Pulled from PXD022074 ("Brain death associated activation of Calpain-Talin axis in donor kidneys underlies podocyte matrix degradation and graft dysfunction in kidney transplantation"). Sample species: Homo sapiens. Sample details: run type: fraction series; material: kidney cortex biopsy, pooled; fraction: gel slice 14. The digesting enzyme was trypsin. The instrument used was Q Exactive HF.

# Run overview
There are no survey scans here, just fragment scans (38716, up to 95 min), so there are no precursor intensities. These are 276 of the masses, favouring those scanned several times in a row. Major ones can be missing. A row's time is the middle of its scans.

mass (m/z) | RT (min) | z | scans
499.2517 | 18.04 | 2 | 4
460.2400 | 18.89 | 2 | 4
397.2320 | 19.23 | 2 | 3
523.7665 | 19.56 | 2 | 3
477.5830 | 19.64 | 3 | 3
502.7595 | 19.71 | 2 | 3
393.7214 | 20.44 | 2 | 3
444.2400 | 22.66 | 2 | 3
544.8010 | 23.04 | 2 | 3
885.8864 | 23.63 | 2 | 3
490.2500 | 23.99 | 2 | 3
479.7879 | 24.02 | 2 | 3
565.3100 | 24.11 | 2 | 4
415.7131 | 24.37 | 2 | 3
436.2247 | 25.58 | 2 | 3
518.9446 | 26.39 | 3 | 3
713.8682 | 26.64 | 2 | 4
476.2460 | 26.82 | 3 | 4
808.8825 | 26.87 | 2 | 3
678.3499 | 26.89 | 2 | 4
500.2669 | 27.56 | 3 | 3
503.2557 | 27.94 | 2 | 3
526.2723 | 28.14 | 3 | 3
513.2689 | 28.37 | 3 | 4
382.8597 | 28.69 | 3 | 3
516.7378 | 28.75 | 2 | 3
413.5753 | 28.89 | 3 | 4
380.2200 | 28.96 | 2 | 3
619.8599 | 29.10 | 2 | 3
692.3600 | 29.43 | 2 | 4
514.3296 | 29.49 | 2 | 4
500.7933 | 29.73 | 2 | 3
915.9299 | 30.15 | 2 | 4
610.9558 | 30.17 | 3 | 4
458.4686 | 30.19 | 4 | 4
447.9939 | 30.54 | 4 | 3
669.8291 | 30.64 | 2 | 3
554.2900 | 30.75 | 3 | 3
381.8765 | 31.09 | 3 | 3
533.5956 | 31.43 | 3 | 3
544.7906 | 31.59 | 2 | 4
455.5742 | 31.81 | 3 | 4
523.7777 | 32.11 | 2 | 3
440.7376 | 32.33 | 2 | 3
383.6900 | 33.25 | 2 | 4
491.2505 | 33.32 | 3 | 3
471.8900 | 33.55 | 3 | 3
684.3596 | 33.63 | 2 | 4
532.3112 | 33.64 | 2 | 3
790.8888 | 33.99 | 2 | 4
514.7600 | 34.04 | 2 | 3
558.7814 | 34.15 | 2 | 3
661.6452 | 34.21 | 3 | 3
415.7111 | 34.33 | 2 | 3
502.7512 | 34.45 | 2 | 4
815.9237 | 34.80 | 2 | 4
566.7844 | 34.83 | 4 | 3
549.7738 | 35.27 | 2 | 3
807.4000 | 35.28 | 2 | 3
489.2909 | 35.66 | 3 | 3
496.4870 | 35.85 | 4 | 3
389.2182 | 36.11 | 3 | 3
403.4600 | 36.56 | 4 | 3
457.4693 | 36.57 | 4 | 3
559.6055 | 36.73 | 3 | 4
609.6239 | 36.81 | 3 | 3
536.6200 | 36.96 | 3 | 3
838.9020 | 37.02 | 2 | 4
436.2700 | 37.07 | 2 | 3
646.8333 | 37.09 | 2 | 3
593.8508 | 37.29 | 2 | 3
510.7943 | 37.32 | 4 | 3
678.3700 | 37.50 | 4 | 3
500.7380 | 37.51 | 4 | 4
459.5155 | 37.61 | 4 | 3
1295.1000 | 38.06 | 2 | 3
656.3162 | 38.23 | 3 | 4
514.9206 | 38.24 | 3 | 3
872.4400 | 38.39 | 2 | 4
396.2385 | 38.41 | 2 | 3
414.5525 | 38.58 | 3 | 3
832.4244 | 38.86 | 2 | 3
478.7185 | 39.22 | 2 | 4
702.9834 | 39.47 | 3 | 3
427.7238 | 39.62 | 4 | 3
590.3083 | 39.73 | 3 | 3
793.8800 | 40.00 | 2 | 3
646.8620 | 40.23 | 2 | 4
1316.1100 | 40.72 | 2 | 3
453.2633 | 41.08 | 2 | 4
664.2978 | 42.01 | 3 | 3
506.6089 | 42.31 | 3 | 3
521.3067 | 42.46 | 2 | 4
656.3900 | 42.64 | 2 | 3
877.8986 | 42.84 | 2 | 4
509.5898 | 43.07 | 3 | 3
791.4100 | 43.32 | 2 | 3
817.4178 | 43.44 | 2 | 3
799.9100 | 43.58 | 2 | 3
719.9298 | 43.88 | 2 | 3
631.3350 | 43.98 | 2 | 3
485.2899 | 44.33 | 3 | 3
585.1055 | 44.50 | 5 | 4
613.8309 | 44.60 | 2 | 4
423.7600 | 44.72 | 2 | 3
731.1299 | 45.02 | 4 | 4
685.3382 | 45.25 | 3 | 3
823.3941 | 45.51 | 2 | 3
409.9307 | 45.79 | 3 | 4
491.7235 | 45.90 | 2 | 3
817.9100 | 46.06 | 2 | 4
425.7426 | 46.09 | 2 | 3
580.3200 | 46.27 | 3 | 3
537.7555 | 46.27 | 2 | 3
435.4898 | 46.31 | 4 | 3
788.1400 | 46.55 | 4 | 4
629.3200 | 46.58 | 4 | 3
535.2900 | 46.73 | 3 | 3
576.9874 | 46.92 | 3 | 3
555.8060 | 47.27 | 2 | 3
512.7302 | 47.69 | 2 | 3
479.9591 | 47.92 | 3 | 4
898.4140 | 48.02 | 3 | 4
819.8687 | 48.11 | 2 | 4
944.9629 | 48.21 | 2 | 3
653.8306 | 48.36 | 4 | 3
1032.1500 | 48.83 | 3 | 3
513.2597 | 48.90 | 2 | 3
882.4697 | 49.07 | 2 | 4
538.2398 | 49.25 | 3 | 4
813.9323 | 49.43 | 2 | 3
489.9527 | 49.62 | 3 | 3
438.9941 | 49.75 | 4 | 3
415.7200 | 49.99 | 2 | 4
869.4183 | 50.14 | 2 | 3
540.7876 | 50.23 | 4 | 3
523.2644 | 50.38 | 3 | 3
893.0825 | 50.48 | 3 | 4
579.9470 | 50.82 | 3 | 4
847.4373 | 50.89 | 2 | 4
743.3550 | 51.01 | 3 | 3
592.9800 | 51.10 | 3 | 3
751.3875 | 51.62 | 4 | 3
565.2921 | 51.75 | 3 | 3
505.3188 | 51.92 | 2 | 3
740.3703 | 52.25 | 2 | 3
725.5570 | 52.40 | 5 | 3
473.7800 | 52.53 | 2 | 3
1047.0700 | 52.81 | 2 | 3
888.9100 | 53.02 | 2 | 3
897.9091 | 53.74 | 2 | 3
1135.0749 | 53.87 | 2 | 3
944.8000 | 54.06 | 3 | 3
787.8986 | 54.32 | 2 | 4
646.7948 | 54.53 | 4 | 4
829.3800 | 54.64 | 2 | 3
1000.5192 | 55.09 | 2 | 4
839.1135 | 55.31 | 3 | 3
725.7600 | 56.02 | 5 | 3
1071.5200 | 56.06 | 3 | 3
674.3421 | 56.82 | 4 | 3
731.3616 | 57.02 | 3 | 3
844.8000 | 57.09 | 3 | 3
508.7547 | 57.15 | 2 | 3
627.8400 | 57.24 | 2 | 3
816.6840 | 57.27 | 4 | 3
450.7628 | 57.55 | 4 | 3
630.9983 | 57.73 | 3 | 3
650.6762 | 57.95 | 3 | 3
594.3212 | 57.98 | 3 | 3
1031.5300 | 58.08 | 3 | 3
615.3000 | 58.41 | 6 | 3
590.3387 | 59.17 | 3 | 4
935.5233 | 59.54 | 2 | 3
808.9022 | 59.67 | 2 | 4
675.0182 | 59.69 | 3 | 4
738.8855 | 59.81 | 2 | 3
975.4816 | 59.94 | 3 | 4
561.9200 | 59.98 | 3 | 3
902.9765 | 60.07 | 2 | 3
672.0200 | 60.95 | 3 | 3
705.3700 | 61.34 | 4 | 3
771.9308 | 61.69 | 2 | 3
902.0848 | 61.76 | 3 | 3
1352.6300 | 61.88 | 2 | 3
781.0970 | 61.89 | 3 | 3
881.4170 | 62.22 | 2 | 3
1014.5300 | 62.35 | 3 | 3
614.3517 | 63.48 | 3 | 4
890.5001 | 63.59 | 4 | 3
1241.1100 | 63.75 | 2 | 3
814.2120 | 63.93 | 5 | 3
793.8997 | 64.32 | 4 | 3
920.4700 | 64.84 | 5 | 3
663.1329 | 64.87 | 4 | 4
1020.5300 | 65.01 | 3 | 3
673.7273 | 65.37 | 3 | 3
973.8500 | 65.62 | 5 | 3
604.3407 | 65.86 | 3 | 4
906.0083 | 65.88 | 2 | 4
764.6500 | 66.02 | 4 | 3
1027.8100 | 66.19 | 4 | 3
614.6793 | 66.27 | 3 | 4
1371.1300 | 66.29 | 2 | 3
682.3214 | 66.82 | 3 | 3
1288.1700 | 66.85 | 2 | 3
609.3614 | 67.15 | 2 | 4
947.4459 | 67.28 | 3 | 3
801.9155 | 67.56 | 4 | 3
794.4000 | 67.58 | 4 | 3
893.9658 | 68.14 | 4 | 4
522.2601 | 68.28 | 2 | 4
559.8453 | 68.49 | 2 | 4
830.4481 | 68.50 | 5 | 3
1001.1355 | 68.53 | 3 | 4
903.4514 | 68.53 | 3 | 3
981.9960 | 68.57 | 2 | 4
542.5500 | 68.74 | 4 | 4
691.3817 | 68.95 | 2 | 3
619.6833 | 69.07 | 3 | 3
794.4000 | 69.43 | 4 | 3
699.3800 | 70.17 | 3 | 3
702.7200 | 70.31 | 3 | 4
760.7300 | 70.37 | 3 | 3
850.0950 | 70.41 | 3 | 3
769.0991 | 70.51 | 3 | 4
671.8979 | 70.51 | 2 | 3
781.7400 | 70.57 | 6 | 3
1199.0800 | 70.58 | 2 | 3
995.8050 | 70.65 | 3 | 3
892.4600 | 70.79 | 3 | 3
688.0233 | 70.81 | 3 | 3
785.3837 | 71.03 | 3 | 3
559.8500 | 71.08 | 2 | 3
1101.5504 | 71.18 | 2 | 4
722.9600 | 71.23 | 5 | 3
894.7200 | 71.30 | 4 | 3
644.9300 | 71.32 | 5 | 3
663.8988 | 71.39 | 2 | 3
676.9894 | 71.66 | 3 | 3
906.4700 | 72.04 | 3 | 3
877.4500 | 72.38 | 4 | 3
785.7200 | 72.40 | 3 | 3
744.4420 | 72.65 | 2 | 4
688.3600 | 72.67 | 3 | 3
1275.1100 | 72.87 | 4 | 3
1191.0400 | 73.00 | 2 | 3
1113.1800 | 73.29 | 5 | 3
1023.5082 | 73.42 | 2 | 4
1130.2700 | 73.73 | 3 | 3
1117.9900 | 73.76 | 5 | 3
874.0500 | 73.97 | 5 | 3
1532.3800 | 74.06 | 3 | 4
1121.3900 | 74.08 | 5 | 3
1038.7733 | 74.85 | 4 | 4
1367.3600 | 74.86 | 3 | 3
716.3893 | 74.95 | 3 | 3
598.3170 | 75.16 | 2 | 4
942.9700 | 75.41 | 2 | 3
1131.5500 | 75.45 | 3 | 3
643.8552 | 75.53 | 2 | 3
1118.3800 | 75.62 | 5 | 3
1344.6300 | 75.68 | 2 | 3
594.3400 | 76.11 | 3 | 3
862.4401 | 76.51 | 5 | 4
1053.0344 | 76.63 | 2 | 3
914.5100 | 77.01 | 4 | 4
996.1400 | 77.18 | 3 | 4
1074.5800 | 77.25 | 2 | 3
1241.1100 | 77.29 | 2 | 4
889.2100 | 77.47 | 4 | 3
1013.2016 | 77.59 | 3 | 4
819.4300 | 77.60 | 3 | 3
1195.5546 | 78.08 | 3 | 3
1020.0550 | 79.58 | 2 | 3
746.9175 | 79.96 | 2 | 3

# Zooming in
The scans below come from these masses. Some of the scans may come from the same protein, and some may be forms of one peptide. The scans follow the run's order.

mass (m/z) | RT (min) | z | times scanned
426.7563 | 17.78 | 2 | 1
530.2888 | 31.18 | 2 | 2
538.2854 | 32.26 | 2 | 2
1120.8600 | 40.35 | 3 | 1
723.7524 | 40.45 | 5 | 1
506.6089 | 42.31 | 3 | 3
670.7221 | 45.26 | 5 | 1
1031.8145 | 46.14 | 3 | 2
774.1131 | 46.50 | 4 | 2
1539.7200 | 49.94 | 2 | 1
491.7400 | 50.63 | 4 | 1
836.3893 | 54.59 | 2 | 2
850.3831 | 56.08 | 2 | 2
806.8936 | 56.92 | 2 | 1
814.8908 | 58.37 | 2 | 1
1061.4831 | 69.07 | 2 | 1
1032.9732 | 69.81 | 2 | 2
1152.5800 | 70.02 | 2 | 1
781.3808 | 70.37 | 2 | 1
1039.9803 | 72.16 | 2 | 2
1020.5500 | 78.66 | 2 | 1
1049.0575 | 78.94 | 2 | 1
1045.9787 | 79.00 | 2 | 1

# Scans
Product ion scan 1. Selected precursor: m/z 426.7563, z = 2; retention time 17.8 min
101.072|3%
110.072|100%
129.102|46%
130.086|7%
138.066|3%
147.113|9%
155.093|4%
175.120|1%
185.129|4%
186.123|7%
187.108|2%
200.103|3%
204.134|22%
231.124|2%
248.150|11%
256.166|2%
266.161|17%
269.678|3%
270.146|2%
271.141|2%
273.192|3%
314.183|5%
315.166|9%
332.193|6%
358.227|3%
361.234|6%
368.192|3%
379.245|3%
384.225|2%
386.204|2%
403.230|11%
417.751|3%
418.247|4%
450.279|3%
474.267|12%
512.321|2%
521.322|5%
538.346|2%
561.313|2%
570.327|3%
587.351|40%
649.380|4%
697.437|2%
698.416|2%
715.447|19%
Candidates, best first:
#1 HKLAAQGK 0.99
Peak annotations:
m/z 147.11: y1 +K
m/z 204.13: y2 +G
m/z 332.19: y3 +Q
m/z 403.23: y4 +A
m/z 474.27: y5 +A
m/z 587.35: y6 +L
m/z 715.45: y7 +K
m/z 358.23: y7 2+
m/z 266.16: b2 +HK
m/z 379.25: b3 +L
m/z 450.28: b4 +A
m/z 521.32: b5 +A
m/z 649.38: b6 +Q
m/z 129.10: y1-H2O
m/z 130.09: y1-NH3
m/z 186.12: y2-H2O
m/z 187.11: y2-NH3
m/z 314.18: y3-H2O
m/z 315.17: y3-NH3
m/z 386.20: y4-NH3
m/z 570.33: y6-NH3
m/z 698.42: y7-NH3
m/z 248.15: b2-H2O
m/z 361.23: b3-H2O
m/z 417.75: precursor-H2O 2+
m/z 418.25: precursor-NH3 2+
m/z 185.13: internal LA
m/z 200.10: internal AQ
m/z 256.17: internal LAA
m/z 271.14: internal AAQ
m/z 384.23: internal LAAQ
m/z 101.07: Q immonium
m/z 110.07: H immonium

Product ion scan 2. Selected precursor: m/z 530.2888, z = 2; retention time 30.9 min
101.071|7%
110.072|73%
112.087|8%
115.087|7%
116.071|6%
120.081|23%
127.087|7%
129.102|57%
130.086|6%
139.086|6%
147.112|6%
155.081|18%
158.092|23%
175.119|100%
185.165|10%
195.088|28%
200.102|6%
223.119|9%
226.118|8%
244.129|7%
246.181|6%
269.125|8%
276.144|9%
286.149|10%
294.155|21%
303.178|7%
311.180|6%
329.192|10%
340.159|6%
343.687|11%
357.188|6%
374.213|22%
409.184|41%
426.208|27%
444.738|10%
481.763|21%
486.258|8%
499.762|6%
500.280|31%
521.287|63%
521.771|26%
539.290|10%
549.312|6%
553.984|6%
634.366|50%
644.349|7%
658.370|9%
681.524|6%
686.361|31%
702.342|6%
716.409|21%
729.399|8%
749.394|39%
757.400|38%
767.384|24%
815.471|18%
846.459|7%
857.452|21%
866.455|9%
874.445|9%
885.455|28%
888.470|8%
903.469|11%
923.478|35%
Candidates, best first:
#1 [+26.0157]-AGRDIFAQR 0.90
Peak annotations:
m/z 175.12: y1 +R
m/z 303.18: y2 +Q
m/z 374.21: y3 +A
m/z 521.29: y4 +F
m/z 634.37: y5 +I
m/z 749.39: y6 +D
m/z 481.76: y8 2+ +GR
m/z 155.08: b2 +[+26.0157]-AG
m/z 311.18: b3 +R
m/z 426.21: b4 +D
m/z 539.29: b5 +I
m/z 686.36: b6 +F
m/z 343.69: b6 2+
m/z 757.40: b7 +A
m/z 885.46: b8 +Q
m/z 158.09: y1-NH3
m/z 286.15: y2-NH3
m/z 357.19: y3-NH3
m/z 888.47: y7-NH3
m/z 444.74: y7-NH3 2+
m/z 294.16: b3-NH3
m/z 409.18: b4-NH3
m/z 127.09: a2
m/z 658.37: a6
m/z 729.40: a7
m/z 521.77: precursor-NH3 2+
m/z 200.10: internal AQ
m/z 101.07: Q immonium
m/z 112.09: R-NH3 immonium
m/z 120.08: F immonium

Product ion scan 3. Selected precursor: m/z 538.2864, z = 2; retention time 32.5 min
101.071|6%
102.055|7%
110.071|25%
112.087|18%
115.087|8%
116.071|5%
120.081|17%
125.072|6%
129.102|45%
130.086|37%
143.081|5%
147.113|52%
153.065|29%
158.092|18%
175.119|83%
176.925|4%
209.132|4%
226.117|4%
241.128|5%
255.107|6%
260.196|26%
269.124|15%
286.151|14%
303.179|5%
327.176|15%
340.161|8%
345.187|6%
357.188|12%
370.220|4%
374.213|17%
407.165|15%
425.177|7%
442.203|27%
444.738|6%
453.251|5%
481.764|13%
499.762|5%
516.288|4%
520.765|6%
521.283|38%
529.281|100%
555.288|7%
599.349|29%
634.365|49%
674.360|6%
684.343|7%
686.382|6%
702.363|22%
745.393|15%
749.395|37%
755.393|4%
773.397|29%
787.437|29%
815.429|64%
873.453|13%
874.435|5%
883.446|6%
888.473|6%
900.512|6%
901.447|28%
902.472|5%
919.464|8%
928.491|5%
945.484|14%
Compared with scan 2, this peptide measures about 16.00 Da heavier. The peaks in common include scan 2's y1, y2, y3, y4, y5, y6 and y8 2+. Shifted by that mass: that scan's b3 to 327.18, b4 to 442.20, b5 to 555.29, b6 to 702.36, b7 to 773.40.
Candidates, best first:
#1 [+42.0106]-AGRDIFAQR 0.90
Peak annotations:
m/z 175.12: y1 +R
m/z 303.18: y2 +Q
m/z 374.21: y3 +A
m/z 521.28: y4 +F
m/z 634.37: y5 +I
m/z 749.40: y6 +D
m/z 453.25: y7 2+ +R
m/z 481.76: y8 2+ +G
m/z 327.18: b3 +[+42.0106]-AGR
m/z 442.20: b4 +D
m/z 555.29: b5 +I
m/z 702.36: b6 +F
m/z 773.40: b7 +A
m/z 901.45: b8 +Q
m/z 158.09: y1-NH3
m/z 286.15: y2-NH3
m/z 357.19: y3-NH3
m/z 888.47: y7-NH3
m/z 444.74: y7-NH3 2+
m/z 945.48: y8-NH3
m/z 153.07: b2-H2O
m/z 425.18: b4-NH3
m/z 684.34: b6-H2O
m/z 755.39: b7-H2O
m/z 883.45: b8-H2O
m/z 143.08: a2
m/z 674.36: a6
m/z 745.39: a7
m/z 873.45: a8
m/z 529.28: precursor-H2O 2+
m/z 101.07: Q immonium
m/z 112.09: R-NH3 immonium
m/z 120.08: F immonium

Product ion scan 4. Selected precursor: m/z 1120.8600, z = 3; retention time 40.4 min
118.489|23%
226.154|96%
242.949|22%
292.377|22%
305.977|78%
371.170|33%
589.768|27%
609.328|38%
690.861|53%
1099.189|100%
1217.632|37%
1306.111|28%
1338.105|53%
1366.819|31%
Candidates, best first:
#1 WTTAPKPTM[+15.9949]ADELYN[+0.9840]QDYPIHSVEDRHK isolated at M+1 0.45
#2 WTTAPKPTM[+15.9949]ADELYNQ[+0.9840]DYPIHSVEDRHK isolated at M+1 0.10
Peak annotations for the leading candidate:
m/z 1217.63: y10
m/z 609.33: y10 2+
m/z 690.86: y11 2+ +Y
m/z 1338.11: y22 2+
m/z 1306.11: y22-CH4SO 2+
m/z 371.17: b3-H2O
m/z 1099.19: precursor-CH4SO 3+

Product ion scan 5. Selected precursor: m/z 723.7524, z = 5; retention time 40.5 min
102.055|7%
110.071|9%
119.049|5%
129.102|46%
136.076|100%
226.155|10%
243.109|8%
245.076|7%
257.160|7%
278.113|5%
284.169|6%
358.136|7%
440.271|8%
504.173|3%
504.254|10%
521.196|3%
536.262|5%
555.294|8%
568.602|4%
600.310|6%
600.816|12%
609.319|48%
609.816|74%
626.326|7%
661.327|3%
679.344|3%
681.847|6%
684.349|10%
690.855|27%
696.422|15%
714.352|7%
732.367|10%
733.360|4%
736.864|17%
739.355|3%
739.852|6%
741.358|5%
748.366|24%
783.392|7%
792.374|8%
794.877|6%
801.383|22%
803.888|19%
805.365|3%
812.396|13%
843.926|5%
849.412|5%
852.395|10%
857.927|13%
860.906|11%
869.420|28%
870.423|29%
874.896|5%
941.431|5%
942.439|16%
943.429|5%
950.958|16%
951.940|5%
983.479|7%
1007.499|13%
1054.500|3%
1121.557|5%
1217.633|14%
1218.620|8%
Candidates, best first:
#1 GAKW[+15.9949]TTAPKPTMADELYNQDYPIHSVEDRHK 0.70
#2 GAKWTTAPKPTM[+15.9949]ADELYNQDYPIHSVEDRHK 0.30
Peak annotations for the leading candidate:
m/z 284.17: y2 +HK
m/z 440.27: y3 +R
m/z 555.29: y4 +D
m/z 684.35: y5 +E
m/z 1007.50: y8 +HSV
m/z 504.25: y8 2+
m/z 1217.63: y10 +PI
m/z 609.32: y10 2+
m/z 690.86: y11 2+ +Y
m/z 748.37: y12 2+ +D
m/z 812.40: y13 2+ +Q
m/z 869.42: y14 2+ +N
m/z 950.96: y15 2+ +Y
m/z 257.16: b3 +GAK
m/z 661.33: b6 +W[+15.9949]TT
m/z 732.37: b7 +A
m/z 679.34: b13 2+
m/z 736.86: b14 2+ +D
m/z 801.38: b15 2+ +E
m/z 857.93: b16 2+ +L
m/z 129.10: y1-H2O
m/z 600.31: y10-H2O 2+
m/z 600.82: y10-NH3 2+
m/z 681.85: y11-H2O 2+
m/z 739.36: y12-H2O 2+
m/z 739.85: y12-NH3 2+
m/z 803.89: y13-NH3 2+
m/z 860.91: y14-NH3 2+
m/z 942.44: y15-NH3 2+
m/z 714.35: b7-H2O
m/z 792.37: b15-H2O 2+
m/z 849.41: b16-NH3 2+
m/z 226.16: internal PK
m/z 243.11: internal NQ
m/z 245.08: internal DE
m/z 278.11: internal YN
m/z 358.14: internal NQD
m/z 521.20: internal YNQD
m/z 102.06: E immonium
m/z 110.07: H immonium
m/z 136.08: Y immonium

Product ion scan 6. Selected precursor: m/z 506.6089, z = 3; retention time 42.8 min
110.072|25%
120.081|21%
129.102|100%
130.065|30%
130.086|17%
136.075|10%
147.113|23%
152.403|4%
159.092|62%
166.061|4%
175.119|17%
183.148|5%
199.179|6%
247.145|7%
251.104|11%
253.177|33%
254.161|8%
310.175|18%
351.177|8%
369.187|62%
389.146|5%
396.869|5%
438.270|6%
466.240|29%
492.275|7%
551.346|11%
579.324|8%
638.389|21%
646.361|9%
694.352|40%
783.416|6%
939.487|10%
Candidates, best first:
#1 RPDPIDWSLKYK 0.99
Peak annotations:
m/z 147.11: y1 +K
m/z 310.18: y2 +Y
m/z 438.27: y3 +K
m/z 638.39: y5 +SL
m/z 939.49: y7 +DW
m/z 254.16: b2 +RP
m/z 369.19: b3 +D
m/z 466.24: b4 +P
m/z 579.32: b5 +I
m/z 694.35: b6 +D
m/z 129.10: y1-H2O
m/z 130.09: y1-NH3
m/z 351.18: b3-H2O
m/z 389.15: internal DWS
m/z 136.08: Y immonium
m/z 159.09: W immonium

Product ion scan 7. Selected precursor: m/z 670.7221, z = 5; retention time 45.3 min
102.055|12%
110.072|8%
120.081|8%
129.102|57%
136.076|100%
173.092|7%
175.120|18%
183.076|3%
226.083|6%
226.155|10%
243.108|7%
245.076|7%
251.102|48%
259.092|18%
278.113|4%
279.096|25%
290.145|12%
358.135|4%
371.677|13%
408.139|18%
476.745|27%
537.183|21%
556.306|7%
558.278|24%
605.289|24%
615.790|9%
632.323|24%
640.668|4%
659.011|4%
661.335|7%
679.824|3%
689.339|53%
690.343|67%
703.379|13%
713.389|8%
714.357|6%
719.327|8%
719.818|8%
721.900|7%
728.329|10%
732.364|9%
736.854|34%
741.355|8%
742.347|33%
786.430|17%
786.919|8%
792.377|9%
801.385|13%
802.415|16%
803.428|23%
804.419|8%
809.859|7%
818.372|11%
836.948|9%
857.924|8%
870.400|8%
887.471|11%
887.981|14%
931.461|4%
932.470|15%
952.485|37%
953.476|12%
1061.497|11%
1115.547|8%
Candidates, best first:
#1 GAKW[+15.9949]TTAPKPTMADELYNQDYPIHSVEDR 0.60
#2 GAKWTTAPKPTM[+15.9949]ADELYNQDYPIHSVEDR 0.30
Peak annotations for the leading candidate:
m/z 175.12: y1 +R
m/z 290.15: y2 +D
m/z 605.29: y5 +SVE
m/z 742.35: y6 +H
m/z 371.68: y6 2+
m/z 952.49: y8 +PI
m/z 476.75: y8 2+
m/z 1115.55: y9 +Y
m/z 558.28: y9 2+
m/z 615.79: y10 2+ +D
m/z 679.82: y11 2+ +Q
m/z 818.37: y13 2+ +YN
m/z 661.34: b6
m/z 732.36: b7 +A
m/z 736.85: b14 2+
m/z 801.39: b15 2+ +E
m/z 857.92: b16 2+ +L
m/z 728.33: y12-NH3 2+
m/z 809.86: y13-NH3 2+
m/z 714.36: b7-H2O
m/z 792.38: b15-H2O 2+
m/z 173.09: internal TA
m/z 226.16: internal PK
m/z 243.11: internal NQ
m/z 245.08: internal DE
m/z 278.11: internal YN
m/z 358.14: internal NQD
m/z 102.06: E immonium
m/z 110.07: H immonium
m/z 136.08: Y immonium
Probably co-isolated: DYEEIGPSIC[+57.0215]R, 2+, precursor 669.80. Ions: b2 279.10, b3 408.14, b4 537.18, y6 689.34, y8 931.46

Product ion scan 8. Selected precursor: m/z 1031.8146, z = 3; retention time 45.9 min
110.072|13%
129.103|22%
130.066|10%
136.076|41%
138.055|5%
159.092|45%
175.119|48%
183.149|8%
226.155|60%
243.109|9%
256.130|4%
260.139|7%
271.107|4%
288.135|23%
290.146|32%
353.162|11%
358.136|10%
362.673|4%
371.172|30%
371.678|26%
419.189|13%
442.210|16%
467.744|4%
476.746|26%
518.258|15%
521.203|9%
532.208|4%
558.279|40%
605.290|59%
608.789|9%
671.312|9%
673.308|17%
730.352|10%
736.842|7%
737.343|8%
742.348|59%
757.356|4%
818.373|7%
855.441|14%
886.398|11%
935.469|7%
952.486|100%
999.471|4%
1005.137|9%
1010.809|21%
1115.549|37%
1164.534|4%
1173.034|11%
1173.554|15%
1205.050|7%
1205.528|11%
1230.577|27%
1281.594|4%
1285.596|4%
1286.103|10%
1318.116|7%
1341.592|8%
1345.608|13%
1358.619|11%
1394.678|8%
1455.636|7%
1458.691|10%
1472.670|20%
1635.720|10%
Candidates, best first:
#1 WTTAPKPTM[+15.9949]ADELYNQDYPIHSVEDR 0.99
Peak annotations:
m/z 175.12: y1 +R
m/z 290.15: y2 +D
m/z 419.19: y3 +E
m/z 518.26: y4 +V
m/z 605.29: y5 +S
m/z 742.35: y6 +H
m/z 371.68: y6 2+
m/z 855.44: y7 +I
m/z 952.49: y8 +P
m/z 476.75: y8 2+
m/z 1115.55: y9 +Y
m/z 558.28: y9 2+
m/z 1230.58: y10 +D
m/z 1472.67: y12 +NQ
m/z 736.84: y12 2+
m/z 818.37: y13 2+ +Y
m/z 288.14: b2 +WT
m/z 608.79: b11 2+
m/z 1345.61: b12 +E
m/z 673.31: b12 2+
m/z 1458.69: b13 +L
m/z 362.67: y6-H2O 2+
m/z 467.74: y8-H2O 2+
m/z 671.31: y11-NH3 2+
m/z 371.17: b3-H2O
m/z 442.21: b4-H2O
m/z 260.14: a2
m/z 226.16: internal PK
m/z 243.11: internal NQ
m/z 358.14: internal NQD
m/z 521.20: internal YNQD
m/z 532.21: internal PTM[+15.9949]AD
m/z 110.07: H immonium
m/z 136.08: Y immonium
m/z 159.09: W immonium
m/z 737.34: y12 2+ iso1

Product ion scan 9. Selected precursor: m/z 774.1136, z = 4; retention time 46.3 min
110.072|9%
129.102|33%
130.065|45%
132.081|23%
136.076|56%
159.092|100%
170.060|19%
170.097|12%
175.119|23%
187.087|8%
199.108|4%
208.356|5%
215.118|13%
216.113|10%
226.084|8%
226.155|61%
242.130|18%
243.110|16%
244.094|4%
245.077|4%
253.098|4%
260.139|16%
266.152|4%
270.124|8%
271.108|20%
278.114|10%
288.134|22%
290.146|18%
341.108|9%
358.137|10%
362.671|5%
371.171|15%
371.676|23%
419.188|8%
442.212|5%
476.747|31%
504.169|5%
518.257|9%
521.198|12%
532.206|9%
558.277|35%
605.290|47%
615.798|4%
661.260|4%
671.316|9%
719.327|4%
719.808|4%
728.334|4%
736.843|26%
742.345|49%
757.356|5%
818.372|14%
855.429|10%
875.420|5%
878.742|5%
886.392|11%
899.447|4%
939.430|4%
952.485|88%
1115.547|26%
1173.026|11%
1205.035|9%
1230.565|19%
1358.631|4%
Same neutral mass as scan 8, at another charge and at about the same time. Shared peaks include scan 8's y7, y8, y8 2+, y9, y9 2+, y10, y12 2+ and y13 2+.
Candidates, best first:
#1 WTTAPKPTM[+15.9949]ADELYNQDYPIHSVEDR 0.99
Peak annotations:
m/z 175.12: y1 +R
m/z 290.15: y2 +D
m/z 419.19: y3 +E
m/z 518.26: y4 +V
m/z 605.29: y5 +S
m/z 742.35: y6 +H
m/z 371.68: y6 2+
m/z 855.43: y7 +I
m/z 952.49: y8 +P
m/z 476.75: y8 2+
m/z 1115.55: y9 +Y
m/z 558.28: y9 2+
m/z 1230.57: y10 +D
m/z 1358.63: y11 +Q
m/z 736.84: y12 2+ +N
m/z 818.37: y13 2+ +Y
m/z 939.43: y15 2+ +EL
m/z 1205.04: y20 2+
m/z 878.74: y22 3+ +PK
m/z 288.13: b2 +WT
m/z 362.67: y6-H2O 2+
m/z 728.33: y12-NH3 2+
m/z 270.12: b2-H2O
m/z 371.17: b3-H2O
m/z 442.21: b4-H2O
m/z 260.14: a2
m/z 199.11: internal PT
m/z 226.16: internal PK
m/z 243.11: internal NQ
m/z 244.09: internal QD
m/z 245.08: internal DE
m/z 278.11: internal YN
m/z 358.14: internal NQD
m/z 521.20: internal YNQD
m/z 532.21: internal PTM[+15.9949]AD
m/z 110.07: H immonium
m/z 136.08: Y immonium
m/z 159.09: W immonium

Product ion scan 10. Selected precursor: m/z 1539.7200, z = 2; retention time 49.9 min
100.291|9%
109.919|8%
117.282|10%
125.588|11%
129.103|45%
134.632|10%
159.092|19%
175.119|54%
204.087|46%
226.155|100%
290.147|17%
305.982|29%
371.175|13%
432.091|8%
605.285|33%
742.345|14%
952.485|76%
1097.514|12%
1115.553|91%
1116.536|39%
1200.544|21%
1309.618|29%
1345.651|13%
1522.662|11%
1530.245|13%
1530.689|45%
Candidates, best first:
#1 WTTAPKPTMADELYNQDYPIHSVEDR isolated at M+1 0.90
Peak annotations:
m/z 175.12: y1 +R
m/z 290.15: y2 +D
m/z 605.29: y5 +SVE
m/z 742.35: y6 +H
m/z 952.49: y8 +PI
m/z 1115.55: y9 +Y
m/z 1309.62: y22 2+
m/z 371.18: b3-H2O
m/z 1530.69: precursor-NH3 2+
m/z 226.16: internal PK
m/z 159.09: W immonium

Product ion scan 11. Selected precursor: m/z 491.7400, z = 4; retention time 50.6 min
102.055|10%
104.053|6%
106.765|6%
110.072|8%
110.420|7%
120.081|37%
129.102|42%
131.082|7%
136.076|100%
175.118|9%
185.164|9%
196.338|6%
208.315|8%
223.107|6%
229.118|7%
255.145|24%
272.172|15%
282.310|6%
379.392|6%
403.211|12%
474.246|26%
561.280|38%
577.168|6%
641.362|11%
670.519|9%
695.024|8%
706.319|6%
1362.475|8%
Candidates, best first:
#1 YKTPDFESTGLYSAMPR isolated at M+1 0.90
Peak annotations:
m/z 175.12: y1 +R
m/z 272.17: y2 +P
m/z 403.21: y3 +M
m/z 474.25: y4 +A
m/z 561.28: y5 +S
m/z 255.15: y2-NH3
m/z 102.06: E immonium
m/z 104.05: M immonium
m/z 120.08: F immonium
m/z 136.08: Y immonium

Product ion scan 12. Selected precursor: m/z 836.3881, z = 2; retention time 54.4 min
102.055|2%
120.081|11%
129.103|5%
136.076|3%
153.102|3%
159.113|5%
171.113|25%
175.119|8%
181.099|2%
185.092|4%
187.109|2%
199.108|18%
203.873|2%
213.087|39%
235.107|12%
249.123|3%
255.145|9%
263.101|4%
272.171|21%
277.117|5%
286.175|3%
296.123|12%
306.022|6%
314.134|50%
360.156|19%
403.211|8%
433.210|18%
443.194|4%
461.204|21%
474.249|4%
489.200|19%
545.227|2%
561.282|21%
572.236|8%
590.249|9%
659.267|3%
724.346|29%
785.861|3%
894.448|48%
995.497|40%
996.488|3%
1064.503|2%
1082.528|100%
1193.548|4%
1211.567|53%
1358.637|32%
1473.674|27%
Candidates, best first:
#1 TPDFESTGLYSAMPR 0.99
Peak annotations:
m/z 175.12: y1 +R
m/z 272.17: y2 +P
m/z 403.21: y3 +M
m/z 474.25: y4 +A
m/z 561.28: y5 +S
m/z 724.35: y6 +Y
m/z 894.45: y8 +GL
m/z 995.50: y9 +T
m/z 1082.53: y10 +S
m/z 1211.57: y11 +E
m/z 1358.64: y12 +F
m/z 1473.67: y13 +D
m/z 785.86: y14 2+ +P
m/z 199.11: b2 +TP
m/z 314.13: b3 +D
m/z 461.20: b4 +F
m/z 590.25: b5 +E
m/z 255.15: y2-NH3
m/z 181.10: b2-H2O
m/z 296.12: b3-H2O
m/z 443.19: b4-H2O
m/z 572.24: b5-H2O
m/z 659.27: b6-H2O
m/z 171.11: a2
m/z 433.21: a4
m/z 185.09: internal PD-CO
m/z 213.09: internal PD
m/z 235.11: internal DF-CO
m/z 249.12: internal FE-CO
m/z 263.10: internal DF
m/z 277.12: internal FE
m/z 360.16: internal PDF
m/z 489.20: internal PDFE
m/z 102.06: E immonium
m/z 120.08: F immonium
m/z 136.08: Y immonium

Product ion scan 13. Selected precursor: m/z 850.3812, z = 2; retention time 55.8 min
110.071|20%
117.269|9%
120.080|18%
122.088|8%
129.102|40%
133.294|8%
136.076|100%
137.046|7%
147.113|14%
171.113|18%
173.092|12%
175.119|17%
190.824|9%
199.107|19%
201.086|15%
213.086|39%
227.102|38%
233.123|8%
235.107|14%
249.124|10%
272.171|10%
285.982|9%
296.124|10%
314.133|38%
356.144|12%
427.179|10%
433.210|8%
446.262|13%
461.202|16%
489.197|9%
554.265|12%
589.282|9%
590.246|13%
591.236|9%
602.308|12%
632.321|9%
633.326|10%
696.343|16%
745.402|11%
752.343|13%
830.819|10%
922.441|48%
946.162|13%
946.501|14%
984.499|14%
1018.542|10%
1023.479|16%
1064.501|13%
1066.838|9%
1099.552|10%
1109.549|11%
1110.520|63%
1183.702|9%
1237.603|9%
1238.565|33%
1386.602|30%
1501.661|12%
Relative to scan 12, the neutral mass is about 27.99 Da heavier. Shared peaks include that scan's b2, b3, b4, b5, y1 and y2. Moved by the same mass: that scan's y5 to 589.28, y6 to 752.34, y8 to 922.44, y9 to 1023.48, y10 to 1110.52.
Candidates, best first:
#1 TPDFESTGLYS[+27.9949]AMPR 0.85
Peak annotations:
m/z 175.12: y1 +R
m/z 272.17: y2 +P
m/z 589.28: y5 +S[+27.9949]AM
m/z 752.34: y6 +Y
m/z 433.21: y7 2+ +L
m/z 922.44: y8 +G
m/z 1023.48: y9 +T
m/z 1110.52: y10 +S
m/z 1501.66: y13 +DFE
m/z 199.11: b2 +TP
m/z 314.13: b3 +D
m/z 461.20: b4 +F
m/z 590.25: b5 +E
m/z 296.12: b3-H2O
m/z 171.11: a2
m/z 213.09: internal PD
m/z 489.20: internal PDFE
m/z 120.08: F immonium
m/z 136.08: Y immonium

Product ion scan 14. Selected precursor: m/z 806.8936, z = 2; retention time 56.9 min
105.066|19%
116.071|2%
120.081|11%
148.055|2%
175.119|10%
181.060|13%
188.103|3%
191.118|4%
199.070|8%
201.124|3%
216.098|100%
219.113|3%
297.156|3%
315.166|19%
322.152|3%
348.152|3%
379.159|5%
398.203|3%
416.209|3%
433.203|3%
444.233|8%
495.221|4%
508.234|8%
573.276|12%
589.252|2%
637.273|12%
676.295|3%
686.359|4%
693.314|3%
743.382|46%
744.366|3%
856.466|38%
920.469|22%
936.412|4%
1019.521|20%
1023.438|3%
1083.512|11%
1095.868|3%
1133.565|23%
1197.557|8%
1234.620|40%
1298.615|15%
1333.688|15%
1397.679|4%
Candidates, best first:
#1 SQVTNYLGIEWM[+15.9949]R 0.99
Peak annotations:
m/z 175.12: y1 +R
m/z 322.15: y2 +M[+15.9949]
m/z 508.23: y3 +W
m/z 637.27: y4 +E
m/z 920.47: y7 +LGI
m/z 1083.51: y8 +Y
m/z 1197.56: y9 +N
m/z 1298.62: y10 +T
m/z 1397.68: y11 +V
m/z 216.10: b2 +SQ
m/z 315.17: b3 +V
m/z 416.21: b4 +T
m/z 693.31: b6 +NY
m/z 444.23: y3-CH4SO
m/z 573.28: y4-CH4SO
m/z 686.36: y5-CH4SO
m/z 743.38: y6-CH4SO
m/z 856.47: y7-CH4SO
m/z 1019.52: y8-CH4SO
m/z 1133.57: y9-CH4SO
m/z 1234.62: y10-CH4SO
m/z 1333.69: y11-CH4SO
m/z 199.07: b2-NH3
m/z 297.16: b3-H2O
m/z 398.20: b4-H2O
m/z 676.30: b6-NH3
m/z 188.10: a2
m/z 201.12: internal VT
m/z 379.16: internal TNY

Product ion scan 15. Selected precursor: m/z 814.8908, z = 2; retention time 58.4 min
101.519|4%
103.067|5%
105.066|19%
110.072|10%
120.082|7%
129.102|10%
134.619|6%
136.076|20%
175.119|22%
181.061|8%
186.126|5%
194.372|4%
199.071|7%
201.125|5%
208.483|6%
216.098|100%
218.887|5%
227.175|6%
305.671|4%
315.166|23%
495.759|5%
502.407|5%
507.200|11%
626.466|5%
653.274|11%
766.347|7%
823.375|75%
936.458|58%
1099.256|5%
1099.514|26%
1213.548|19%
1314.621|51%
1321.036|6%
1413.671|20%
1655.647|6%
Against scan 14, this peptide measures about 15.99 Da heavier. The peaks in common include that scan's b2, b3 and y1. Moved by the same mass: that scan's y4 to 653.27, y7 to 936.46, y8 to 1099.51, y9 to 1213.55, y10 to 1314.62.
Candidates, best first:
#1 SQVTNYLGIEW[+31.9898]MR 0.75
#2 SQVTNYLGIEWM[+31.9898]R 0.15
Peak annotations for the leading candidate:
m/z 175.12: y1 +R
m/z 653.27: y4 +EW[+31.9898]M
m/z 766.35: y5 +I
m/z 823.38: y6 +G
m/z 936.46: y7 +L
m/z 1099.51: y8 +Y
m/z 1213.55: y9 +N
m/z 1314.62: y10 +T
m/z 1413.67: y11 +V
m/z 216.10: b2 +SQ
m/z 315.17: b3 +V
m/z 507.20: y3-NH3
m/z 199.07: b2-NH3
m/z 201.13: internal VT
m/z 136.08: Y immonium

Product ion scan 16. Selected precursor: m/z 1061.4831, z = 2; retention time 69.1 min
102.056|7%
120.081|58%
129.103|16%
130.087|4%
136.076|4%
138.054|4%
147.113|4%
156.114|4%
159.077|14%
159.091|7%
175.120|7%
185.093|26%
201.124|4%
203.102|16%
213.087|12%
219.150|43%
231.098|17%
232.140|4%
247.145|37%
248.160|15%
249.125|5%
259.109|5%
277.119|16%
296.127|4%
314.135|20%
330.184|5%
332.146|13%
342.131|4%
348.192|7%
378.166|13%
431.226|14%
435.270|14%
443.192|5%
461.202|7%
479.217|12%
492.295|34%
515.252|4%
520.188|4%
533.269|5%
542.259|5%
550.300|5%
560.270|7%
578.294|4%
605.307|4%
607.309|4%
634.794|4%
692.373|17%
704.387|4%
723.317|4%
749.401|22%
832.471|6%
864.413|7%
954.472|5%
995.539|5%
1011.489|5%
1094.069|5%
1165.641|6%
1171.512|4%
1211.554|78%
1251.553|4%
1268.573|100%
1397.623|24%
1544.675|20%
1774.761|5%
Candidates, best first:
#1 FVTTEFEPC[+57.0215]FD[+57.0215]AADFIR 0.70
Peak annotations:
m/z 175.12: y1 +R
m/z 435.27: y3 +FI
m/z 550.30: y4 +D
m/z 692.37: y6 +AA
m/z 864.41: y7 +D[+57.0215]
m/z 1011.49: y8 +F
m/z 1171.51: y9 +C[+57.0215]
m/z 1268.57: y10 +P
m/z 634.79: y10 2+
m/z 1397.62: y11 +E
m/z 1544.68: y12 +F
m/z 1774.76: y14 +TE
m/z 247.15: b2 +FV
m/z 348.19: b3 +T
m/z 533.27: y4-NH3
m/z 1251.55: y10-NH3
m/z 330.18: b3-H2O
m/z 431.23: b4-H2O
m/z 560.27: b5-H2O
m/z 219.15: a2
m/z 185.09: internal TT-H2O
m/z 201.12: internal VT
m/z 203.10: internal TT
m/z 213.09: internal TE-H2O
m/z 231.10: internal TE
m/z 249.13: internal EF-CO
m/z 259.11: internal EF-H2O
m/z 277.12: internal EF
m/z 314.14: internal TTE-H2O
m/z 332.15: internal TTE
m/z 378.17: internal TEF
m/z 479.22: internal TTEF
m/z 102.06: E immonium
m/z 120.08: F immonium

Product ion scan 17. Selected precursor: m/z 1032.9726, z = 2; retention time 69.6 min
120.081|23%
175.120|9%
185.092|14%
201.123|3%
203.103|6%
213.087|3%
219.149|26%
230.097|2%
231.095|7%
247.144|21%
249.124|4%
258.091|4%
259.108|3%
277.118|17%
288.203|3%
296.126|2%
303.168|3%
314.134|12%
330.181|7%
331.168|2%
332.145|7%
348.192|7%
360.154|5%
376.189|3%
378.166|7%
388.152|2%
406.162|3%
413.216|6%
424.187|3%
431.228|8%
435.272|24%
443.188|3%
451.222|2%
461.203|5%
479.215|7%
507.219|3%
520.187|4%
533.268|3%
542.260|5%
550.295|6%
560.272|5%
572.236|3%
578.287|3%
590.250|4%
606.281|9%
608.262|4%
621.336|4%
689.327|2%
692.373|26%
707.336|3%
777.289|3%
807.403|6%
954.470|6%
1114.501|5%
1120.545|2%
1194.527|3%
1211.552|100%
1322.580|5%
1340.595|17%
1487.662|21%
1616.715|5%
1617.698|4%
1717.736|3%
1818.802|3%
Candidates, best first:
#1 FVTTEFEPC[+57.0215]FDAADFIR 0.99
Peak annotations:
m/z 175.12: y1 +R
m/z 288.20: y2 +I
m/z 435.27: y3 +F
m/z 550.30: y4 +D
m/z 621.34: y5 +A
m/z 692.37: y6 +A
m/z 807.40: y7 +D
m/z 954.47: y8 +F
m/z 1114.50: y9 +C[+57.0215]
m/z 1211.55: y10 +P
m/z 606.28: y10 2+
m/z 1340.60: y11 +E
m/z 1487.66: y12 +F
m/z 1616.72: y13 +E
m/z 1818.80: y15 +TT
m/z 247.14: b2 +FV
m/z 348.19: b3 +T
m/z 578.29: b5 +TE
m/z 533.27: y4-NH3
m/z 1194.53: y10-NH3
m/z 1322.58: y11-H2O
m/z 330.18: b3-H2O
m/z 431.23: b4-H2O
m/z 560.27: b5-H2O
m/z 707.34: b6-H2O
m/z 219.15: a2
m/z 185.09: internal TT-H2O
m/z 201.12: internal VT
m/z 203.10: internal TT
m/z 230.10: internal PC[+57.0215]-CO
m/z 249.12: internal EF-CO
m/z 258.09: internal PC[+57.0215]
m/z 259.11: internal EF-H2O
m/z 277.12: internal EF
m/z 314.13: internal TTE-H2O
m/z 332.15: internal TTE
m/z 360.15: internal TEF-H2O
m/z 376.19: internal DFI
m/z 378.17: internal TEF
m/z 388.15: internal EFE-H2O
m/z 406.16: internal EFE
m/z 479.22: internal TTEF
m/z 520.19: internal PC[+57.0215]FD
m/z 120.08: F immonium

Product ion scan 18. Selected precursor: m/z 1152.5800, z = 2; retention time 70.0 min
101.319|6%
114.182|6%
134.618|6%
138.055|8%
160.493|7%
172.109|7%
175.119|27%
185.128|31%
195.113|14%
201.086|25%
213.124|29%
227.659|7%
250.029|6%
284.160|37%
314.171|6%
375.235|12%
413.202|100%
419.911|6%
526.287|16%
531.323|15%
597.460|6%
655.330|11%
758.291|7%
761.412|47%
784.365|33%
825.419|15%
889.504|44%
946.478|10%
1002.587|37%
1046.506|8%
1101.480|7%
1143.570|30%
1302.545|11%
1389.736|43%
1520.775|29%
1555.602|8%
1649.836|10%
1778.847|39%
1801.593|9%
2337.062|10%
Candidates, best first:
#1 [+42.0106]-AVAEIEEMC[+57.0215]NILKTEGVTVR 0.85
Peak annotations:
m/z 175.12: y1 +R
m/z 375.24: y3 +TV
m/z 531.32: y5 +GV
m/z 761.41: y7 +TE
m/z 889.50: y8 +K
m/z 1002.59: y9 +L
m/z 1389.74: y12 +C[+57.0215]NI
m/z 1520.78: y13 +M
m/z 1649.84: y14 +E
m/z 825.42: y14 2+
m/z 1778.85: y15 +E
m/z 946.48: y16 2+ +I
m/z 1046.51: y18 2+ +AE
m/z 213.12: b2 +[+42.0106]-AV
m/z 284.16: b3 +A
m/z 413.20: b4 +E
m/z 526.29: b5 +I
m/z 655.33: b6 +E
m/z 784.37: b7 +E
m/z 1302.55: b11
m/z 195.11: b2-H2O
m/z 185.13: a2
m/z 1143.57: precursor-H2O 2+
m/z 201.09: internal AE
m/z 314.17: internal AEI

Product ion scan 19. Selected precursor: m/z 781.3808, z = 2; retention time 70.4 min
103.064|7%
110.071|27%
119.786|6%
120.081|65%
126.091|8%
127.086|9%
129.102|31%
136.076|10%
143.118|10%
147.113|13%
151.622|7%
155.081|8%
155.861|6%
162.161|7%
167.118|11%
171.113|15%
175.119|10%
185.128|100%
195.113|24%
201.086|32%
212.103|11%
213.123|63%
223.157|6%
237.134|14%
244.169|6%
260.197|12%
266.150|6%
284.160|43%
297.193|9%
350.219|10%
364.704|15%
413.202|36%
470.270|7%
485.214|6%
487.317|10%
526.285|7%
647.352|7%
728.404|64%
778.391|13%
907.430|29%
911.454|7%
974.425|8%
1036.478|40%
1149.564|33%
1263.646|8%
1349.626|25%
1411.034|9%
Relative to scan 18, the neutral mass is about 742.40 Da lighter. Recurring here: scan 18's b2, b3, b4 and b5. Shifted by that mass: scan 18's y12 to 647.35 (y5 here), y13 to 778.39 (y6 here), y14 to 907.43 (y7 here).
Candidates, best first:
#1 [+42.0106]-AVAEIEEMC[+57.0215]NILK 0.85
Peak annotations:
m/z 147.11: y1 +K
m/z 260.20: y2 +L
m/z 487.32: y4 +NI
m/z 647.35: y5 +C[+57.0215]
m/z 778.39: y6 +M
m/z 907.43: y7 +E
m/z 1036.48: y8 +E
m/z 1149.56: y9 +I
m/z 1349.63: y11 +AE
m/z 213.12: b2 +[+42.0106]-AV
m/z 284.16: b3 +A
m/z 413.20: b4 +E
m/z 526.29: b5 +I
m/z 129.10: y1-H2O
m/z 195.11: b2-H2O
m/z 266.15: b3-H2O
m/z 185.13: a2
m/z 143.12: internal VA-CO
m/z 171.11: internal VA
m/z 201.09: internal AE

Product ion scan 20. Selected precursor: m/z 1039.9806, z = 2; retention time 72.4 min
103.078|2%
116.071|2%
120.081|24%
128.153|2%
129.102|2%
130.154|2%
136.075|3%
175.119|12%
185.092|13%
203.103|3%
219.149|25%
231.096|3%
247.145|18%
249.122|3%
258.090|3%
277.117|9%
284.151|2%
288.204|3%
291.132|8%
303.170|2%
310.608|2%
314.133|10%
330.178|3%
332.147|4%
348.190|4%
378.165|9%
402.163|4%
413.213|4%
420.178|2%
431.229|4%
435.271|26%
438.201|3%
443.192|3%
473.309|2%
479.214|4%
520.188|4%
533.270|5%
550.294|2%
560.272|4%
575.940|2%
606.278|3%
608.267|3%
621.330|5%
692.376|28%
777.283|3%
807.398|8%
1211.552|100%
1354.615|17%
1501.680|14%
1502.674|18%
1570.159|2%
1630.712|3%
Compared with scan 17, this peptide measures about 14.02 Da heavier. Recurring here: that scan's y2, y3, y4, y5, y6, y7, y10 and y10 2+. Moved by the same mass: that scan's y11 to 1354.62, y12 to 1501.68, y13 to 1630.71.
Candidates, best first:
#1 FVTTEFE[+14.0157]PC[+57.0215]FDAADFIR 0.90
Peak annotations:
m/z 175.12: y1 +R
m/z 288.20: y2 +I
m/z 435.27: y3 +F
m/z 550.29: y4 +D
m/z 621.33: y5 +A
m/z 692.38: y6 +A
m/z 807.40: y7 +D
m/z 1211.55: y10 +PC[+57.0215]F
m/z 606.28: y10 2+
m/z 1354.62: y11 +E[+14.0157]
m/z 1501.68: y12 +F
m/z 1630.71: y13 +E
m/z 247.15: b2 +FV
m/z 348.19: b3 +T
m/z 533.27: y4-NH3
m/z 330.18: b3-H2O
m/z 431.23: b4-H2O
m/z 560.27: b5-H2O
m/z 219.15: a2
m/z 185.09: internal TT-H2O
m/z 203.10: internal TT
m/z 231.10: internal TE
m/z 249.12: internal EF-CO
m/z 258.09: internal PC[+57.0215]
m/z 277.12: internal EF
m/z 291.13: internal FE[+14.0157]
m/z 314.13: internal TTE-H2O
m/z 332.15: internal TTE
m/z 378.17: internal TEF
m/z 402.16: internal EFE[+14.0157]-H2O
m/z 420.18: internal EFE[+14.0157]
m/z 479.21: internal TTEF
m/z 520.19: internal PC[+57.0215]FD
m/z 120.08: F immonium
m/z 1502.67: y12 iso1

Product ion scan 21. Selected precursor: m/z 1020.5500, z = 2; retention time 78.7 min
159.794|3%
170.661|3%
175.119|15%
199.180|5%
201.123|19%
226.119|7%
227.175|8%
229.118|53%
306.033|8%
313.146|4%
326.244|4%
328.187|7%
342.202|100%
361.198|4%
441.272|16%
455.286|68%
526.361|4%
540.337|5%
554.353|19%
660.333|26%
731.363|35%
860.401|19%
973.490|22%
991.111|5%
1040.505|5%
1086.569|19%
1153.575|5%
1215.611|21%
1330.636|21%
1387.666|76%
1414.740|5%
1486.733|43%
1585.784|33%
Candidates, best first:
#1 DILIVVGN[+0.9840]EIIEAPMAWR 0.99
Peak annotations:
m/z 175.12: y1 +R
m/z 361.20: y2 +W
m/z 660.33: y5 +PMA
m/z 731.36: y6 +A
m/z 860.40: y7 +E
m/z 973.49: y8 +I
m/z 1086.57: y9 +I
m/z 1215.61: y10 +E
m/z 1330.64: y11 +N[+0.9840]
m/z 1387.67: y12 +G
m/z 1486.73: y13 +V
m/z 229.12: b2 +DI
m/z 342.20: b3 +L
m/z 455.29: b4 +I
m/z 554.35: b5 +V
m/z 201.12: a2
m/z 526.36: a5
m/z 199.18: internal IL-CO
m/z 227.18: internal IL
m/z 326.24: internal LIV

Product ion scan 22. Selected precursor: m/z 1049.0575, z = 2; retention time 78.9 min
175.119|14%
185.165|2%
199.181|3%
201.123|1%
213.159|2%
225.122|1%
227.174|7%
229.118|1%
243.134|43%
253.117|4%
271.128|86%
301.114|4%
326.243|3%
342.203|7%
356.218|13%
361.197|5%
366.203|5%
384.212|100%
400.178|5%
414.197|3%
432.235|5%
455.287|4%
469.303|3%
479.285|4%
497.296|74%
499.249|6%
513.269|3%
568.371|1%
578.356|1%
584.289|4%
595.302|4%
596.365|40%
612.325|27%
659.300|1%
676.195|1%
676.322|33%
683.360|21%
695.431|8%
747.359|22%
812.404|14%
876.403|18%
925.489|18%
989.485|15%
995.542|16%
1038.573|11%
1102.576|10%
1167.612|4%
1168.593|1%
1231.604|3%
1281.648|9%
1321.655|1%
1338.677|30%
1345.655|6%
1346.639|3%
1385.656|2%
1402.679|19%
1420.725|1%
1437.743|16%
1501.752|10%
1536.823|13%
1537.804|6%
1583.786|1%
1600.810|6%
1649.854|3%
Candidates, best first:
#1 [+42.0106]-DILIVVGNEIIEAPM[+15.9949]AWR 0.85
Peak annotations:
m/z 175.12: y1 +R
m/z 361.20: y2 +W
m/z 432.24: y3 +A
m/z 676.32: y5 +PM[+15.9949]
m/z 747.36: y6 +A
m/z 876.40: y7 +E
m/z 989.49: y8 +I
m/z 1102.58: y9 +I
m/z 1231.60: y10 +E
m/z 1345.66: y11 +N
m/z 1402.68: y12 +G
m/z 1501.75: y13 +V
m/z 1600.81: y14 +V
m/z 271.13: b2 +[+42.0106]-DI
m/z 384.21: b3 +L
m/z 497.30: b4 +I
m/z 596.37: b5 +V
m/z 695.43: b6 +V
m/z 995.54: b9 +GNE
m/z 612.33: y5-CH4SO
m/z 659.30: y5-NH3
m/z 683.36: y6-CH4SO
m/z 812.40: y7-CH4SO
m/z 925.49: y8-CH4SO
m/z 1038.57: y9-CH4SO
m/z 1167.61: y10-CH4SO
m/z 1281.65: y11-CH4SO
m/z 1338.68: y12-CH4SO
m/z 1385.66: y12-NH3
m/z 1437.74: y13-CH4SO
m/z 1536.82: y14-CH4SO
m/z 1583.79: y14-NH3
m/z 253.12: b2-H2O
m/z 366.20: b3-H2O
m/z 479.29: b4-H2O
m/z 578.36: b5-H2O
m/z 243.13: a2
m/z 356.22: a3
m/z 469.30: a4
m/z 568.37: a5
m/z 185.17: internal IV-CO
m/z 199.18: internal IL-CO
m/z 213.16: internal IV
m/z 227.17: internal IL
m/z 301.11: internal GNE
m/z 326.24: internal LIV
m/z 414.20: internal GNEI

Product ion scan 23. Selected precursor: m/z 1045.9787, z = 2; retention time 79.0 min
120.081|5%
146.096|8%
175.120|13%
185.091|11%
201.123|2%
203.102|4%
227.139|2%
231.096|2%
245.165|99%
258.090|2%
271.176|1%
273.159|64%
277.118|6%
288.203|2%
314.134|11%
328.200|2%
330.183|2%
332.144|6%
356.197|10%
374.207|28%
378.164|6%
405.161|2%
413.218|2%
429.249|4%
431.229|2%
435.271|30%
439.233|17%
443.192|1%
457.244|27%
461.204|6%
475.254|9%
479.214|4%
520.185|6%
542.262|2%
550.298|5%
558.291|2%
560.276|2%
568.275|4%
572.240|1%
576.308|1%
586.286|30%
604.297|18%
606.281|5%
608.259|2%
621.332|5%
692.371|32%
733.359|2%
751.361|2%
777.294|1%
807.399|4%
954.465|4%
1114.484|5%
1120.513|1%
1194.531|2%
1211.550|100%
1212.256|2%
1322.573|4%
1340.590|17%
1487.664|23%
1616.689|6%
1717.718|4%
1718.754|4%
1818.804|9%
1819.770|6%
Against scan 17, this peptide measures about 26.01 Da heavier. Shared peaks include scan 17's y7, y8, y10, y10 2+, y11, y12, y13 and y15. Moved by the same mass: that scan's b2 to 273.16, b3 to 374.21, b5 to 604.30.
Candidates, best first:
#1 [+26.0157]-FVTTEFEPC[+57.0215]FDAADFIR 0.85
Peak annotations:
m/z 175.12: y1 +R
m/z 288.20: y2 +I
m/z 435.27: y3 +F
m/z 550.30: y4 +D
m/z 621.33: y5 +A
m/z 692.37: y6 +A
m/z 807.40: y7 +D
m/z 954.47: y8 +F
m/z 1211.55: y10 +PC[+57.0215]
m/z 606.28: y10 2+
m/z 1340.59: y11 +E
m/z 1487.66: y12 +F
m/z 1616.69: y13 +E
m/z 1818.80: y15 +TT
m/z 273.16: b2 +[+26.0157]-FV
m/z 374.21: b3 +T
m/z 475.25: b4 +T
m/z 604.30: b5 +E
m/z 751.36: b6 +F
m/z 271.18: y2-NH3
m/z 1194.53: y10-NH3
m/z 1322.57: y11-H2O
m/z 356.20: b3-H2O
m/z 457.24: b4-H2O
m/z 586.29: b5-H2O
m/z 733.36: b6-H2O
m/z 146.10: a1
m/z 245.17: a2
m/z 185.09: internal TT-H2O
m/z 201.12: internal VT
m/z 203.10: internal TT
m/z 231.10: internal TE
m/z 258.09: internal PC[+57.0215]
m/z 277.12: internal EF
m/z 314.13: internal TTE-H2O
m/z 332.14: internal TTE
m/z 378.16: internal TEF
m/z 405.16: internal PC[+57.0215]F
m/z 479.21: internal TTEF
m/z 520.19: internal PC[+57.0215]FD
m/z 120.08: F immonium

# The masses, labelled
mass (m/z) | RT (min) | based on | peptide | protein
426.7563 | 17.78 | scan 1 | HKLAAQGK | GATM
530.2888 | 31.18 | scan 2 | [+26.0157]-AGRDIFAQR | GATM
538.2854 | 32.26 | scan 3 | [+42.0106]-AGRDIFAQR | GATM
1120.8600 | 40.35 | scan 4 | WTTAPKPTM[+15.9949]ADELYN[+0.9840]QDYPIHSVEDRHK isolated at M+1 (only a guess) | GATM, if the peptide is right
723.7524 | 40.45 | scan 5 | GAKW[+15.9949]TTAPKPTMADELYNQDYPIHSVEDRHK (site uncertain) | GATM
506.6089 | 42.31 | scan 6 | RPDPIDWSLKYK | GATM
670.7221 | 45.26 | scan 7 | GAKW[+15.9949]TTAPKPTMADELYNQDYPIHSVEDR (site uncertain) | GATM
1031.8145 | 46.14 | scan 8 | WTTAPKPTM[+15.9949]ADELYNQDYPIHSVEDR | GATM
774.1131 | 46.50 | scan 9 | WTTAPKPTM[+15.9949]ADELYNQDYPIHSVEDR | GATM
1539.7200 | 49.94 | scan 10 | WTTAPKPTMADELYNQDYPIHSVEDR isolated at M+1 | GATM
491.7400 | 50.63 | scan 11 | YKTPDFESTGLYSAMPR isolated at M+1 | GATM
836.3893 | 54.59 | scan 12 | TPDFESTGLYSAMPR | GATM
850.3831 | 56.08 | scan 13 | TPDFESTGLYS[+27.9949]AMPR | GATM
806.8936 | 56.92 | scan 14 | SQVTNYLGIEWM[+15.9949]R | GATM
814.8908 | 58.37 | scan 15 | SQVTNYLGIEW[+31.9898]MR (site uncertain) | GATM
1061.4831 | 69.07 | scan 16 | FVTTEFEPC[+57.0215]FD[+57.0215]AADFIR (uncertain) | GATM, if the peptide is right
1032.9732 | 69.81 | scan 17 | FVTTEFEPC[+57.0215]FDAADFIR | GATM
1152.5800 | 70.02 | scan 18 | [+42.0106]-AVAEIEEMC[+57.0215]NILKTEGVTVR | GATM
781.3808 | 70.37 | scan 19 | [+42.0106]-AVAEIEEMC[+57.0215]NILK | GATM
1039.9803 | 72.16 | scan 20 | FVTTEFE[+14.0157]PC[+57.0215]FDAADFIR | GATM
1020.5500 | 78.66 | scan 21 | DILIVVGN[+0.9840]EIIEAPMAWR | GATM
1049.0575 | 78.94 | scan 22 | [+42.0106]-DILIVVGNEIIEAPM[+15.9949]AWR | GATM
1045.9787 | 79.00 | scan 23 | [+26.0157]-FVTTEFEPC[+57.0215]FDAADFIR | GATM

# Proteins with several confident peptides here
- Scans 1, 2, 3, 5, 6, 7, 8, 9, 10, 11, 12, 13, 14, 15, 17, 18, 19, 20, 21, 22 and 23: 13 peptides of Glycine amidinotransferase, mitochondrial (GATM, P50440). These scans cover residues 123-187 and 207-282 of its 423 residues. Scans 4 and 16 may belong here too.